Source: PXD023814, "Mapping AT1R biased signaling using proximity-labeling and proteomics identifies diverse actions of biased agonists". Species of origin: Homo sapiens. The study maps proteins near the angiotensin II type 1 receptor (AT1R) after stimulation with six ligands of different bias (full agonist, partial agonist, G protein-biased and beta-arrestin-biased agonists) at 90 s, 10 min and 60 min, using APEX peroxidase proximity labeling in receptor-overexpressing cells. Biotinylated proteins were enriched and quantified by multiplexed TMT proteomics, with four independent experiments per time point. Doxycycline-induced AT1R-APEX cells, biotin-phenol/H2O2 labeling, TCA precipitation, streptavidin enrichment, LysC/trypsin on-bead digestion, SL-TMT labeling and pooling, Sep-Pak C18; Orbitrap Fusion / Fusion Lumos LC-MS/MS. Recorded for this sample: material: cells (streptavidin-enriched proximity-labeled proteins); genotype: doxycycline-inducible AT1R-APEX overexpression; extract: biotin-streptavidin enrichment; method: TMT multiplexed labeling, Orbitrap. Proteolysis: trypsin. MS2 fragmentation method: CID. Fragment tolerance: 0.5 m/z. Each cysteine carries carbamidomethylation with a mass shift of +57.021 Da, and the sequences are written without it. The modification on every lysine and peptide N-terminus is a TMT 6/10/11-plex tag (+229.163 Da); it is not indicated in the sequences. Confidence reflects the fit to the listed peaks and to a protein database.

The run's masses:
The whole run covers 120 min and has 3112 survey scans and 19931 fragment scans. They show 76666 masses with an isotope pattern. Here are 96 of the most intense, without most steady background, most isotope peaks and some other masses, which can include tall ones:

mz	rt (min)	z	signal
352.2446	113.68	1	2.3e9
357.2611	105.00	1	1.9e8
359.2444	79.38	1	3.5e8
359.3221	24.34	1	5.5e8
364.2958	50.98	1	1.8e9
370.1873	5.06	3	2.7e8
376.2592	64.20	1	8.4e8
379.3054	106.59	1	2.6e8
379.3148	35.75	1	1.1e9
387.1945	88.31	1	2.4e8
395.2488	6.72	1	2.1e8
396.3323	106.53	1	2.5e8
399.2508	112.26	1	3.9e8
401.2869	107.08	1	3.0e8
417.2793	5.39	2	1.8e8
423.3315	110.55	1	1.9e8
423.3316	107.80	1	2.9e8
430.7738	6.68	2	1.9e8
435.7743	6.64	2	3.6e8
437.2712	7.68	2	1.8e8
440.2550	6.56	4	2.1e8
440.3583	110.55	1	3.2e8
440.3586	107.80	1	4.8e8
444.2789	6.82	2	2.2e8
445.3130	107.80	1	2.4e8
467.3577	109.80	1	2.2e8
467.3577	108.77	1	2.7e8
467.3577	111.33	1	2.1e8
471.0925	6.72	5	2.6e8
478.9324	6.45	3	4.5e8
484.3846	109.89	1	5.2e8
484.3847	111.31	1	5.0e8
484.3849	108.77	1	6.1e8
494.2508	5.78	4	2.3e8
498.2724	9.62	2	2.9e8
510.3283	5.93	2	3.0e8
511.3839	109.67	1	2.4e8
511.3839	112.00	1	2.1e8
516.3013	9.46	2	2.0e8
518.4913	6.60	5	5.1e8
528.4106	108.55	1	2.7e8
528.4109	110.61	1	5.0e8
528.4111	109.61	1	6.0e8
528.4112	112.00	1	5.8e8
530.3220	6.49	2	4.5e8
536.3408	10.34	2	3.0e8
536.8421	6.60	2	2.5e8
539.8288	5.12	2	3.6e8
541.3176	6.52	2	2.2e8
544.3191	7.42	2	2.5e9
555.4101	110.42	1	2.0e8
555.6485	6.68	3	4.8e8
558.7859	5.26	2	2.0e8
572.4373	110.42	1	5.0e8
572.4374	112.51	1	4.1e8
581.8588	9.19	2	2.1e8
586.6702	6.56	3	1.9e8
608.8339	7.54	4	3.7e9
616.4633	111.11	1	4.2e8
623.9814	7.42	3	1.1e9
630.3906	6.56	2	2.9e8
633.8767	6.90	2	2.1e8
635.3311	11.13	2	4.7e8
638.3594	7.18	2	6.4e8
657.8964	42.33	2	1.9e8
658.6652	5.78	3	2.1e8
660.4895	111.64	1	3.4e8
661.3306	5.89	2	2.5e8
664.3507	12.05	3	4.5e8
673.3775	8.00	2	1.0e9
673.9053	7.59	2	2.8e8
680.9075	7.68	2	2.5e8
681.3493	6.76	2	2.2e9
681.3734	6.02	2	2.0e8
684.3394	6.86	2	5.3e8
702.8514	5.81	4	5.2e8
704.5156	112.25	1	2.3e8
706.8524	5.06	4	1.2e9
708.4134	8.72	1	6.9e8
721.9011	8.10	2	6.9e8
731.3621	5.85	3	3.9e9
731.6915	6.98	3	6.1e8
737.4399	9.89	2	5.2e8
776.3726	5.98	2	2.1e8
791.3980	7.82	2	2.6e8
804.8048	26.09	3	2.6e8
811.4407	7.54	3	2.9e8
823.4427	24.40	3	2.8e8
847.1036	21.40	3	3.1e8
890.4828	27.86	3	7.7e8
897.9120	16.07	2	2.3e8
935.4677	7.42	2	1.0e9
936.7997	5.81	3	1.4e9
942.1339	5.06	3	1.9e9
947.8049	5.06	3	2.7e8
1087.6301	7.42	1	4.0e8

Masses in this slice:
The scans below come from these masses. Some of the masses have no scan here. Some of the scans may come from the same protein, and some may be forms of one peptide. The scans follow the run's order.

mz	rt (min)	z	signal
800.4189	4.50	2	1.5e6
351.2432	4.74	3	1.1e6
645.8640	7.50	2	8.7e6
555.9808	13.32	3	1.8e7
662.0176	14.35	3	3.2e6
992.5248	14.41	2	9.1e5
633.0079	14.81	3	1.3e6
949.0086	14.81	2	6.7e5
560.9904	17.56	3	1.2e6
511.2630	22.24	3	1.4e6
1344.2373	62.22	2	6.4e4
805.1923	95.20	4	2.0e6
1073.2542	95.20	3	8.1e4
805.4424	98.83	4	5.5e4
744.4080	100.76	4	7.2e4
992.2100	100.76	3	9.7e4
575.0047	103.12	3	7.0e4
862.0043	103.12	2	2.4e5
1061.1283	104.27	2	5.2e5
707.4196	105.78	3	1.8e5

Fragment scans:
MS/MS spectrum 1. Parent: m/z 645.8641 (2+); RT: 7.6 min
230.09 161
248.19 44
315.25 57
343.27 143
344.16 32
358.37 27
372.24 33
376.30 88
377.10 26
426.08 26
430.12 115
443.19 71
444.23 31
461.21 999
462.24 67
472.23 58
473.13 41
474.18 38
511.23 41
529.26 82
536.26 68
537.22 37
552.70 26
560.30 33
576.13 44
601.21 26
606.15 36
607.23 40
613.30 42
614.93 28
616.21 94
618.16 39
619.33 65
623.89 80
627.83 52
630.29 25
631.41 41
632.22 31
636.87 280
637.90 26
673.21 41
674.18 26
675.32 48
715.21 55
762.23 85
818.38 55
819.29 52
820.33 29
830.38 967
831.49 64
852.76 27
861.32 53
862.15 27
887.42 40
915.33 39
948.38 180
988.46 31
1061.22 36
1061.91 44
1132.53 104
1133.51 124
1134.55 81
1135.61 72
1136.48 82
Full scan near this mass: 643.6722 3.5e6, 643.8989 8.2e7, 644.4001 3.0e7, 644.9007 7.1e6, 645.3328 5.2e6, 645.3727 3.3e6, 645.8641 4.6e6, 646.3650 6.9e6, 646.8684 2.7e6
Putative peptide: LSVSVDGTQR
P(correct): 99%
Protein: Propionyl-CoA carboxylase alpha chain, mitochondrial (PCCA, P05165)
Fragment matches:
ion	m/z
a1	315.25
b1	343.27
b2	430.12
y4-H2O	443.19
y4	461.21
y4 13C	462.24
b3-H2O	511.23
b3	529.26
y5	576.13
b4	616.21
parent-H2O++	636.87
y6	675.32
y7	762.23
b6	830.38
b6 13C	831.49
y8	861.32
y8 13C	862.15
b7	887.42
y9	948.38
b8	988.46

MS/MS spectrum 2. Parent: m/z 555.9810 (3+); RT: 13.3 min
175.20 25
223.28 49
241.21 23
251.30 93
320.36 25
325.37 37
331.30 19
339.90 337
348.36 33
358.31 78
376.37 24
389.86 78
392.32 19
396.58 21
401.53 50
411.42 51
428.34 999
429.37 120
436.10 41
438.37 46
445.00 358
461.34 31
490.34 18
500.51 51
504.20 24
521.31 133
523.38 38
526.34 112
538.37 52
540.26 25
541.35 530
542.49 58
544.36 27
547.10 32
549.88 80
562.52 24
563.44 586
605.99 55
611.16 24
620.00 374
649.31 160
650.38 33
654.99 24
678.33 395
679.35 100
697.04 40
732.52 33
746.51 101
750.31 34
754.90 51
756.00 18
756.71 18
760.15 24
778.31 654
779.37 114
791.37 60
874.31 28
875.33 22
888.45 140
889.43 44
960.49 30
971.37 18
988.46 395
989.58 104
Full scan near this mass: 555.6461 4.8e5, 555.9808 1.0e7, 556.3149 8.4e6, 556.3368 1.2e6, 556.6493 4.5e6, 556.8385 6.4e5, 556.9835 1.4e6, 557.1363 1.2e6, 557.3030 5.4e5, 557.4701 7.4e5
Putative peptide: QYQEPLHLPGVR
P(correct): 99%
Protein: Propionyl-CoA carboxylase alpha chain, mitochondrial (PCCA, P05165)
Fragment matches:
ion	m/z
y1	175.20
y6++	339.90
b1	358.31
y4	428.34
y4 13C	429.37
y8++	445.00
b2-NH3	504.20
b2	521.31
y5	541.35
y5 13C	542.49
b7++	563.44
b8++	620.00
b3	649.31
b3 13C	650.38
y11++	654.99
y6	678.33
y6 13C	679.35
b10++	697.04
b11++	746.51
a4	750.31
b4	778.31
b4 13C	779.37
y7	791.37
y8	888.45
y8 13C	889.43
b6	988.46
b6 13C	989.58

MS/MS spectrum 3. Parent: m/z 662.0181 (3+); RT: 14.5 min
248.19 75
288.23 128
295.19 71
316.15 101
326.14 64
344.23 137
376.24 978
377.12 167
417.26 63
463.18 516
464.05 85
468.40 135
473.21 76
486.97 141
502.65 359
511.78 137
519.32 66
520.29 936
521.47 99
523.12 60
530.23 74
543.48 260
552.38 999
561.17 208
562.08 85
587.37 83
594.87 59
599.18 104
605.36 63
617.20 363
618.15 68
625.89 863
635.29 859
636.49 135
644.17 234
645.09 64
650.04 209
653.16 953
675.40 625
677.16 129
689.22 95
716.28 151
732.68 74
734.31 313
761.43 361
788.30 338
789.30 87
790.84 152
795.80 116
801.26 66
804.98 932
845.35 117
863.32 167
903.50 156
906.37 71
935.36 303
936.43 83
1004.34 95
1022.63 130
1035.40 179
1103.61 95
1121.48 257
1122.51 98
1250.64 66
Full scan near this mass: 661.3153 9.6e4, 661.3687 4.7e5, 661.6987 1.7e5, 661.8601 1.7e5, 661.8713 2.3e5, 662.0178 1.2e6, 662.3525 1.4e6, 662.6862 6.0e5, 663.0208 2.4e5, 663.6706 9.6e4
Putative peptide: SNNGSVFSVEVDGSK
P(correct): 99%
Protein: Propionyl-CoA carboxylase alpha chain, mitochondrial (PCCA, P05165)
Fragment matches:
ion	m/z
y1	376.24
y1 13C	377.12
y2	463.18
y2 13C	464.05
b7++	468.40
b8-H2O++	502.65
b8++	511.78
y3	520.29
y3 13C	521.47
b9-H2O++	552.38
b9++	561.17
y9++	599.18
y4-H2O or b10-H2O++	617.20
b10++	625.89
y4	635.29
y4 13C	636.49
b11++	675.40
b5	689.22
y5-H2O	716.28
b12++	732.68
y5	734.31
b13++	761.43
b6	788.30
b6 13C	789.30
b14-H2O++	795.80
b14++	804.98
y6-H2O	845.35
y6	863.32
b7	935.36
b7 13C	936.43
b9	1121.48
b9 13C	1122.51
b10	1250.64

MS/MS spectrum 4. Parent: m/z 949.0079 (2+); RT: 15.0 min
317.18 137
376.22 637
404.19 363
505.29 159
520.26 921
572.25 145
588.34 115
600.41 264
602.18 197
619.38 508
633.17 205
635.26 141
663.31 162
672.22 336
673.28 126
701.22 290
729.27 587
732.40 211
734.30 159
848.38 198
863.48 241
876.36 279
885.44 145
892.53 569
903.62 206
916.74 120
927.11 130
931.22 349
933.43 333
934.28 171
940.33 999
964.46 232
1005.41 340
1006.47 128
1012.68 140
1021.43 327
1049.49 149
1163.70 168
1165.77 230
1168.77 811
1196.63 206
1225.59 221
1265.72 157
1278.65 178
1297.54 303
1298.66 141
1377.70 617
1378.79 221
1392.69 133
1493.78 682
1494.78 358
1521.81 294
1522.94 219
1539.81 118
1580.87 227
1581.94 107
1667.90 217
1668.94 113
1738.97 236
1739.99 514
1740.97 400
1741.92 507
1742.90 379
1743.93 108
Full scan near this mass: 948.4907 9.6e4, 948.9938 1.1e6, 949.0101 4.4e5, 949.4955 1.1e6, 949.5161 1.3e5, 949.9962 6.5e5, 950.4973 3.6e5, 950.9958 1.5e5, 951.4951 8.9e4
Compared with scan 3, the neutral mass is about 87.03 Da lighter. Shared peaks include scan 3's y1, y3, y4, y5 and y6. Moved by the same mass: scan 3's b5 to 602.18 (b4 here), b6 to 701.22 (b5 here), b7 to 848.38 (b6 here), b10 to 1163.70 (b9 here).
Putative peptide: NNGSVFSVEVDGSK
P(correct): 99%
Protein: Propionyl-CoA carboxylase alpha chain, mitochondrial (PCCA, P05165)
Fragment matches:
ion	m/z
y1	376.22
y3	520.26
b4	602.18
y4	635.26
b5	701.22
y5	734.30
b6	848.38
y6	863.48
parent-H2O++	940.33
y8	1049.49
b9	1163.70
y9	1196.63
y10-NH3	1278.65
b11	1377.70
b11 13C	1378.79
b13	1521.81
b13 13C	1522.94

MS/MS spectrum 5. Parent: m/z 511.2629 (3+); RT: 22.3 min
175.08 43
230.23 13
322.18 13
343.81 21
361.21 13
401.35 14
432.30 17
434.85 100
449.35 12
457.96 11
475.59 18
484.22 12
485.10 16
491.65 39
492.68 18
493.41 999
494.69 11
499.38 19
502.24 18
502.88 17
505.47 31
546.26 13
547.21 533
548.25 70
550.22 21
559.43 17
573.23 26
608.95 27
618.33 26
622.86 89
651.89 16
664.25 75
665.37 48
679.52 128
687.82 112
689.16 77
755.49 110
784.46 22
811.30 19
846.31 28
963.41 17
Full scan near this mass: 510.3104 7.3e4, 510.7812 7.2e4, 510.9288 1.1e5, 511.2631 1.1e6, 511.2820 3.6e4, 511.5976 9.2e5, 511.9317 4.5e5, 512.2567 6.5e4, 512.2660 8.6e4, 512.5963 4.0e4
Putative peptide: MADALDNYVIR, carrying a sodium ion in place of a proton (+21.982 Da) at an undetermined site
P(correct): 90%
Protein: Propionyl-CoA carboxylase alpha chain, mitochondrial (PCCA, P05165)
Fragment matches:
ion	m/z
y1	175.08
b6++	434.85
b7++	491.65
y8++	493.41
parent-H2O+++	505.47
b3	547.21
b3 13C	548.25
y4	550.22
b8++	573.23
b4	618.33
b9++	622.86
y5	664.25
b10++	679.52

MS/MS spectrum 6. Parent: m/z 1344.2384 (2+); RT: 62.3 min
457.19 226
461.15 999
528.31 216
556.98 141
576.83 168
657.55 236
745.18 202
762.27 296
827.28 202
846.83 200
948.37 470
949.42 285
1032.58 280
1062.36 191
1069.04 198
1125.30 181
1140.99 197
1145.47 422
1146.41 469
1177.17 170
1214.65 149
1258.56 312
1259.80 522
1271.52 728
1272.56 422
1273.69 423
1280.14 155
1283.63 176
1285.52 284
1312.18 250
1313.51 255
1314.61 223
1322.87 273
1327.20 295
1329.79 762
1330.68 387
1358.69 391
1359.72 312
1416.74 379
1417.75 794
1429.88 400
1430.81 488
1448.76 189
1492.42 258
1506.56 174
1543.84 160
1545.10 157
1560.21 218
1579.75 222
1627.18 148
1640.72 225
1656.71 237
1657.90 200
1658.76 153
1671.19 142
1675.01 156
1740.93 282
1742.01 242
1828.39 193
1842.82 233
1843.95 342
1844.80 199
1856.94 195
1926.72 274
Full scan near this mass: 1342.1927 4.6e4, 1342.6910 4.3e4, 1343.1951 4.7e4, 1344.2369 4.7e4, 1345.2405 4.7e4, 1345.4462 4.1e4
Relative to scan 1, this peptide measures about 1396.75 Da heavier. Shared peaks include scan 1's y4, y7 and y9.
Putative peptide: LNVTSTWNLASPLLSVSVDGTQR
P(correct): 99%
Protein: Propionyl-CoA carboxylase alpha chain, mitochondrial (PCCA, P05165)
Fragment matches:
ion	m/z
b2	457.19
y4	461.15
a3	528.31
b4	657.55
y7-NH3	745.18
y7	762.27
b6-H2O	827.28
y9	948.37
y9 13C	949.42
b8	1145.47
b9	1258.56
y12	1271.52
y12 13C	1272.56
b10	1329.79
b10 13C	1330.68
y13	1358.69
y13 13C	1359.72
b11	1416.74
y14	1429.88
y16	1656.71
y16 13C	1657.90
y17	1842.82

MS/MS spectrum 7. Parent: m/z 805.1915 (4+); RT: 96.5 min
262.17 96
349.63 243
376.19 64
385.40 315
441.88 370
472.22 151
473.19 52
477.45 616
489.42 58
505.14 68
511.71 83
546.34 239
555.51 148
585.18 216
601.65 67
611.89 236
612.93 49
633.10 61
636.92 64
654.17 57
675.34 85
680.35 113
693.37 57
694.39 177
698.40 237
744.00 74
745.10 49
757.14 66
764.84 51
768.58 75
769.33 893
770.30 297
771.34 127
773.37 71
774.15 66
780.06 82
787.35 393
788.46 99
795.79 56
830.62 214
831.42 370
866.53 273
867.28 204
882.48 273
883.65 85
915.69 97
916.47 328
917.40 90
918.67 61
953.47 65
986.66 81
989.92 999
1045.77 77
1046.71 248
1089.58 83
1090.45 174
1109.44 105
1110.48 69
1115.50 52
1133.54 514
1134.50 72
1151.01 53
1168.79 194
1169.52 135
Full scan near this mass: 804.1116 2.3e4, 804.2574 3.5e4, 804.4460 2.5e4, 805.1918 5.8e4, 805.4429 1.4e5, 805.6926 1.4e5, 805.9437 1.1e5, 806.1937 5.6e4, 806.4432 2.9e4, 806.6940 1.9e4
Putative peptide: NQLLAIASSLFVAFQLRAQHFQENSR
P(correct): 99%
Protein: Propionyl-CoA carboxylase alpha chain, mitochondrial (PCCA, P05165)
Fragment matches:
ion	m/z
y2	262.17
b4++	349.63
y3	376.19
b5++	385.40
b6++	441.88
b2	472.22
b2 13C	473.19
b7++	477.45
y4	505.14
b3	585.18
y5	633.10
y10++	636.92
b4-H2O	680.35
y11++	693.37
b11++	694.39
b4	698.40
b5	769.33
b5 13C	770.30
y14++	866.53
b6	882.48
b6 13C	883.65
y15++ or y24+++	916.47
y7	917.40
b7	953.47
y16++	989.92
y18++	1089.58
y19++	1133.54
b19++	1151.01
y20++	1168.79

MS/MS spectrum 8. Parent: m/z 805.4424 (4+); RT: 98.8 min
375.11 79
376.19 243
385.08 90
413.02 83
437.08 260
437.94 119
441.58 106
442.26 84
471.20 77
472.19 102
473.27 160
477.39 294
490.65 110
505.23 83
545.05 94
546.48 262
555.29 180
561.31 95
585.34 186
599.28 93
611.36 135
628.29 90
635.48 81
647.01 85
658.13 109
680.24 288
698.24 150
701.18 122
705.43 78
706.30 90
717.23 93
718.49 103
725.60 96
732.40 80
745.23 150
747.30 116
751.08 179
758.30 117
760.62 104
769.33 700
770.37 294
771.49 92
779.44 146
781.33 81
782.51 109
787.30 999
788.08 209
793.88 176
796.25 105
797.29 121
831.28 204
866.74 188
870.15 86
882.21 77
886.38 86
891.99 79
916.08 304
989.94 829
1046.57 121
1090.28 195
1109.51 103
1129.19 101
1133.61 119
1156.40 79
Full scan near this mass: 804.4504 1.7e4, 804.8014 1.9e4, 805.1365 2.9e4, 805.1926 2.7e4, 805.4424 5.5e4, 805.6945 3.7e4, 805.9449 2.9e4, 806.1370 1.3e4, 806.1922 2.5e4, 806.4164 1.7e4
Putative peptide: NQLLAIASSLFVAFQLRAQHFQ[Deamidated]ENSR
P(correct): 50%
Other contenders: NQLLAIASSLFVAFQLRAQHFQENSR as its M+1 isotope (confidence 30%); NQLLAIASSLFVAFQ[Deamidated]LRAQHFQENSR (confidence 5%); something else (confidence 15%)
Protein: Propionyl-CoA carboxylase alpha chain, mitochondrial (PCCA, P05165)
Fragment matches (best match):
ion	m/z
y3	376.19
b2	472.19
y4	505.23
b3	585.34
b4 or y17+++	698.24
b5	769.33
b5 13C	770.37
b13++	779.44
y6	781.33
y16++	989.94
y8 or y17++	1046.57
y18++	1090.28
y19++	1133.61

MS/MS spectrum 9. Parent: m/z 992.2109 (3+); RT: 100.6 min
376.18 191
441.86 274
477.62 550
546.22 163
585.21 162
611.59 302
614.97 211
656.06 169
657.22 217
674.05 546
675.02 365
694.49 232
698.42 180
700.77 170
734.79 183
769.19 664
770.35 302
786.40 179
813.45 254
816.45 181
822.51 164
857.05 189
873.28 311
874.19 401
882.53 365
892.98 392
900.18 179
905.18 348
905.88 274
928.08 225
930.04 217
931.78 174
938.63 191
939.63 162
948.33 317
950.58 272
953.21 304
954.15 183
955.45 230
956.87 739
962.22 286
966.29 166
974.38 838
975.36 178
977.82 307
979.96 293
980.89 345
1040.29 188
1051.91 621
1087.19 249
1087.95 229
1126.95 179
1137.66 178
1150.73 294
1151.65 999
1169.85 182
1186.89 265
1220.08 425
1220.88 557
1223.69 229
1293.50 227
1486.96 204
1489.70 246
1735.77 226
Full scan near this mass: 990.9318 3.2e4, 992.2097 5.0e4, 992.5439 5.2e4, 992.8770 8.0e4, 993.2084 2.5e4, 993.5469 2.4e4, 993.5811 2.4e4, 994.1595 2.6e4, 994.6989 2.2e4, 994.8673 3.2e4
Compared with scan 7, the neutral mass is about 243.13 Da lighter. The peaks in common include scan 7's b3, b5, b6 and b7. Moved by the same mass: scan 7's y7 to 674.05 (y5 here).
Putative peptide: NQLLAIASSLFVAFQLRAQHFQEN
P(correct): 99%
Protein: Propionyl-CoA carboxylase alpha chain, mitochondrial (PCCA, P05165)
Fragment matches:
ion	m/z
b3	585.21
y5-H2O	656.06
y5	674.05
b4 or y18+++	698.42
b12-H2O++	734.79
b5	769.19
b5 13C	770.35
b20+++	813.45
y7	873.28
b6	882.53
b22+++	905.18
b23+++	948.33
b7	953.21
b7 13C	954.15
b8	1040.29
b17++	1051.91
b18++	1087.19
b19++	1151.65
b20++	1220.08
b21++	1293.50

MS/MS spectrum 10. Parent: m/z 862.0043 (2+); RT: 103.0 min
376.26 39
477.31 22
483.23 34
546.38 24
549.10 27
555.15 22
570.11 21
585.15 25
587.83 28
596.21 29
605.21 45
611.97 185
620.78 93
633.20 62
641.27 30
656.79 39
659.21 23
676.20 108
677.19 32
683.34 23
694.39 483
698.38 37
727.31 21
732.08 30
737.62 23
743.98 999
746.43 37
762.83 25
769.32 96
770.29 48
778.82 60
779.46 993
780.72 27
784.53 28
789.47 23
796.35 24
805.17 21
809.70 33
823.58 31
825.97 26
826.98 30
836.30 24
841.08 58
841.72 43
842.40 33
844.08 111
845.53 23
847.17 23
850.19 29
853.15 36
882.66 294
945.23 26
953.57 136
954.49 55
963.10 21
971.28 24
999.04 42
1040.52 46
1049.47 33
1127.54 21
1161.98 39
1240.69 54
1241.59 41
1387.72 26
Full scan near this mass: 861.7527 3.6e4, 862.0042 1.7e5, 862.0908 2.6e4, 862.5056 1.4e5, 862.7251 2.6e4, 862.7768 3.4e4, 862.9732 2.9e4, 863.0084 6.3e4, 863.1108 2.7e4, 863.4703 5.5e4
Compared with scan 9, the neutral mass is about 1251.62 Da lighter. Recurring here: scan 9's b5, b6, b7 and b8.
Putative peptide: NQLLAIASSLFVAF
P(correct): 90%
Protein: Propionyl-CoA carboxylase alpha chain, mitochondrial (PCCA, P05165)
Fragment matches:
ion	m/z
y4	483.23
y5	596.21
y6	683.34
b4	698.38
b5	769.32
b6	882.66
b7	953.57
b8	1040.52
b9	1127.54
b10	1240.69
b10 13C	1241.59
b11	1387.72

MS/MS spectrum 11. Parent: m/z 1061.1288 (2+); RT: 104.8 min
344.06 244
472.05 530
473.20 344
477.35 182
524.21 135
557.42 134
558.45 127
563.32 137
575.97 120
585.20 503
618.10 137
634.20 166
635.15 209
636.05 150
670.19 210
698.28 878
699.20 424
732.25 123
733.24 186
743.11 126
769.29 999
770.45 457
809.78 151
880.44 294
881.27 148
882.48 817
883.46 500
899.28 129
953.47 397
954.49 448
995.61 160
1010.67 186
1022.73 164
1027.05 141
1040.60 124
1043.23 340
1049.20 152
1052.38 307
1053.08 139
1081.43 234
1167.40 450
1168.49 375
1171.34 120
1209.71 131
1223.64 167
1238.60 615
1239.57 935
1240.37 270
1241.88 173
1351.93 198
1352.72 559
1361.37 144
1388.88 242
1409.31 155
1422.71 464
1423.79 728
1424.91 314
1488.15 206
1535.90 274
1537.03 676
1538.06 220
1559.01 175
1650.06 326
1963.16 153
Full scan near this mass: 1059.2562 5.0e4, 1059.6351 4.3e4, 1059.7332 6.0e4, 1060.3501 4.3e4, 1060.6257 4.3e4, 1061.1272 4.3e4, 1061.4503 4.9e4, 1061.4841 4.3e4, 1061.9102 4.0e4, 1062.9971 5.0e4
Putative peptide: NQLLAIASSLFVAFQLR as its M+1 isotope
P(correct): 99%
Protein: Propionyl-CoA carboxylase alpha chain, mitochondrial (PCCA, P05165)
Fragment matches:
ion	m/z
b1	344.06
b2	472.05
y4	563.32
b3	585.20
y5	634.20
b4	698.28
b4 13C	699.20
y6	733.24
b5	769.29
b5 13C	770.45
y7	880.44
y7 13C	881.27
b6	882.48
b6 13C	883.46
b7	953.47
b8	1040.60
parent-NH3++	1052.38
y10	1167.40
y10 13C	1168.49
b10-NH3	1223.64
y11	1238.60
y13	1422.71
y14	1535.90

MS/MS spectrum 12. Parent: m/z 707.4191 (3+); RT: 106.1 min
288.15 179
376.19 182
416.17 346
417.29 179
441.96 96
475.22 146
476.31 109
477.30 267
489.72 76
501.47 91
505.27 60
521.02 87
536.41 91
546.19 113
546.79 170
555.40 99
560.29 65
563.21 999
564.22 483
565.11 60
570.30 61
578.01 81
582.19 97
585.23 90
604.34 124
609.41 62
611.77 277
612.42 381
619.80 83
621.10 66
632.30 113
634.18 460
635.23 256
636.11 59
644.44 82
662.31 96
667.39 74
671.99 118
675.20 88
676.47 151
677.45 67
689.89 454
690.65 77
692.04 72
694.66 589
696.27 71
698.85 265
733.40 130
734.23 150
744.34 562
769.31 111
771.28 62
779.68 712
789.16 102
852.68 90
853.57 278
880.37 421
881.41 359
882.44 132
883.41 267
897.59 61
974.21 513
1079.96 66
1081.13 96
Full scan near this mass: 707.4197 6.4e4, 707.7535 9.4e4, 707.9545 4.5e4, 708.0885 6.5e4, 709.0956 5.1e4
Against scan 7, the neutral mass is about 1097.50 Da lighter. The peaks in common include that scan's b3, b5 and b11++. Moved by the same mass, divided by the ion's charge: that scan's y20++ to 619.80 (y11++ here).
Putative peptide: NQLLAIASSLFVAFQLR
P(correct): 99%
Protein: Propionyl-CoA carboxylase alpha chain, mitochondrial (PCCA, P05165)
Fragment matches:
ion	m/z
y2	288.15
y3	416.17
b8++	521.02
y4-NH3	546.19
b9-H2O++	555.40
y4	563.21
b3	585.23
y11++	619.80
y5	634.18
y12-H2O++	667.39
y12++	676.47
b11++	694.66
y6	733.40
b12++	744.34
b5	769.31
b13++	779.68
y7	880.37

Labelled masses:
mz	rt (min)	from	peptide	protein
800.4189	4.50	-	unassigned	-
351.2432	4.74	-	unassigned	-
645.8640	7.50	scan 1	LSVSVDGTQR	PCCA
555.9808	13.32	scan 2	QYQEPLHLPGVR	PCCA
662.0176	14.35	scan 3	SNNGSVFSVEVDGSK	PCCA
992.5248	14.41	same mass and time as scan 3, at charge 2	SNNGSVFSVEVDGSK	PCCA
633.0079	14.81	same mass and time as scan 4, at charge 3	NNGSVFSVEVDGSK	PCCA
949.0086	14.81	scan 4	NNGSVFSVEVDGSK	PCCA
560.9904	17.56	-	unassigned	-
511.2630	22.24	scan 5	MADALDNYVIR with a sodium ion in place of a proton (+21.982 Da) (unlocalised)	PCCA
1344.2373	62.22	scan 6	LNVTSTWNLASPLLSVSVDGTQR	PCCA
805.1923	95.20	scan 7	NQLLAIASSLFVAFQLRAQHFQENSR	PCCA
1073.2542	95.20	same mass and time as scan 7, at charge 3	NQLLAIASSLFVAFQLRAQHFQENSR	PCCA
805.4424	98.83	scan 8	NQLLAIASSLFVAFQLRAQHFQ[Deamidated]ENSR (modification uncertain)	PCCA
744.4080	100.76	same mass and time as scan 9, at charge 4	NQLLAIASSLFVAFQLRAQHFQEN	PCCA
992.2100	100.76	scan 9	NQLLAIASSLFVAFQLRAQHFQEN	PCCA
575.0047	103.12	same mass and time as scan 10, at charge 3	NQLLAIASSLFVAF	PCCA
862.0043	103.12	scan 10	NQLLAIASSLFVAF	PCCA
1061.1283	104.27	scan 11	NQLLAIASSLFVAFQLR as its M+1 isotope	PCCA
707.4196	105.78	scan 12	NQLLAIASSLFVAFQLR	PCCA

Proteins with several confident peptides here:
- Scans 1, 2, 3, 4, 5, 6, 7, 8, 9, 10, 11 and 12: 10 peptides of Propionyl-CoA carboxylase alpha chain, mitochondrial (PCCA, P05165). These scans cover residues 419-430, 466-476, 523-548 and 575-612 of its 728 residues.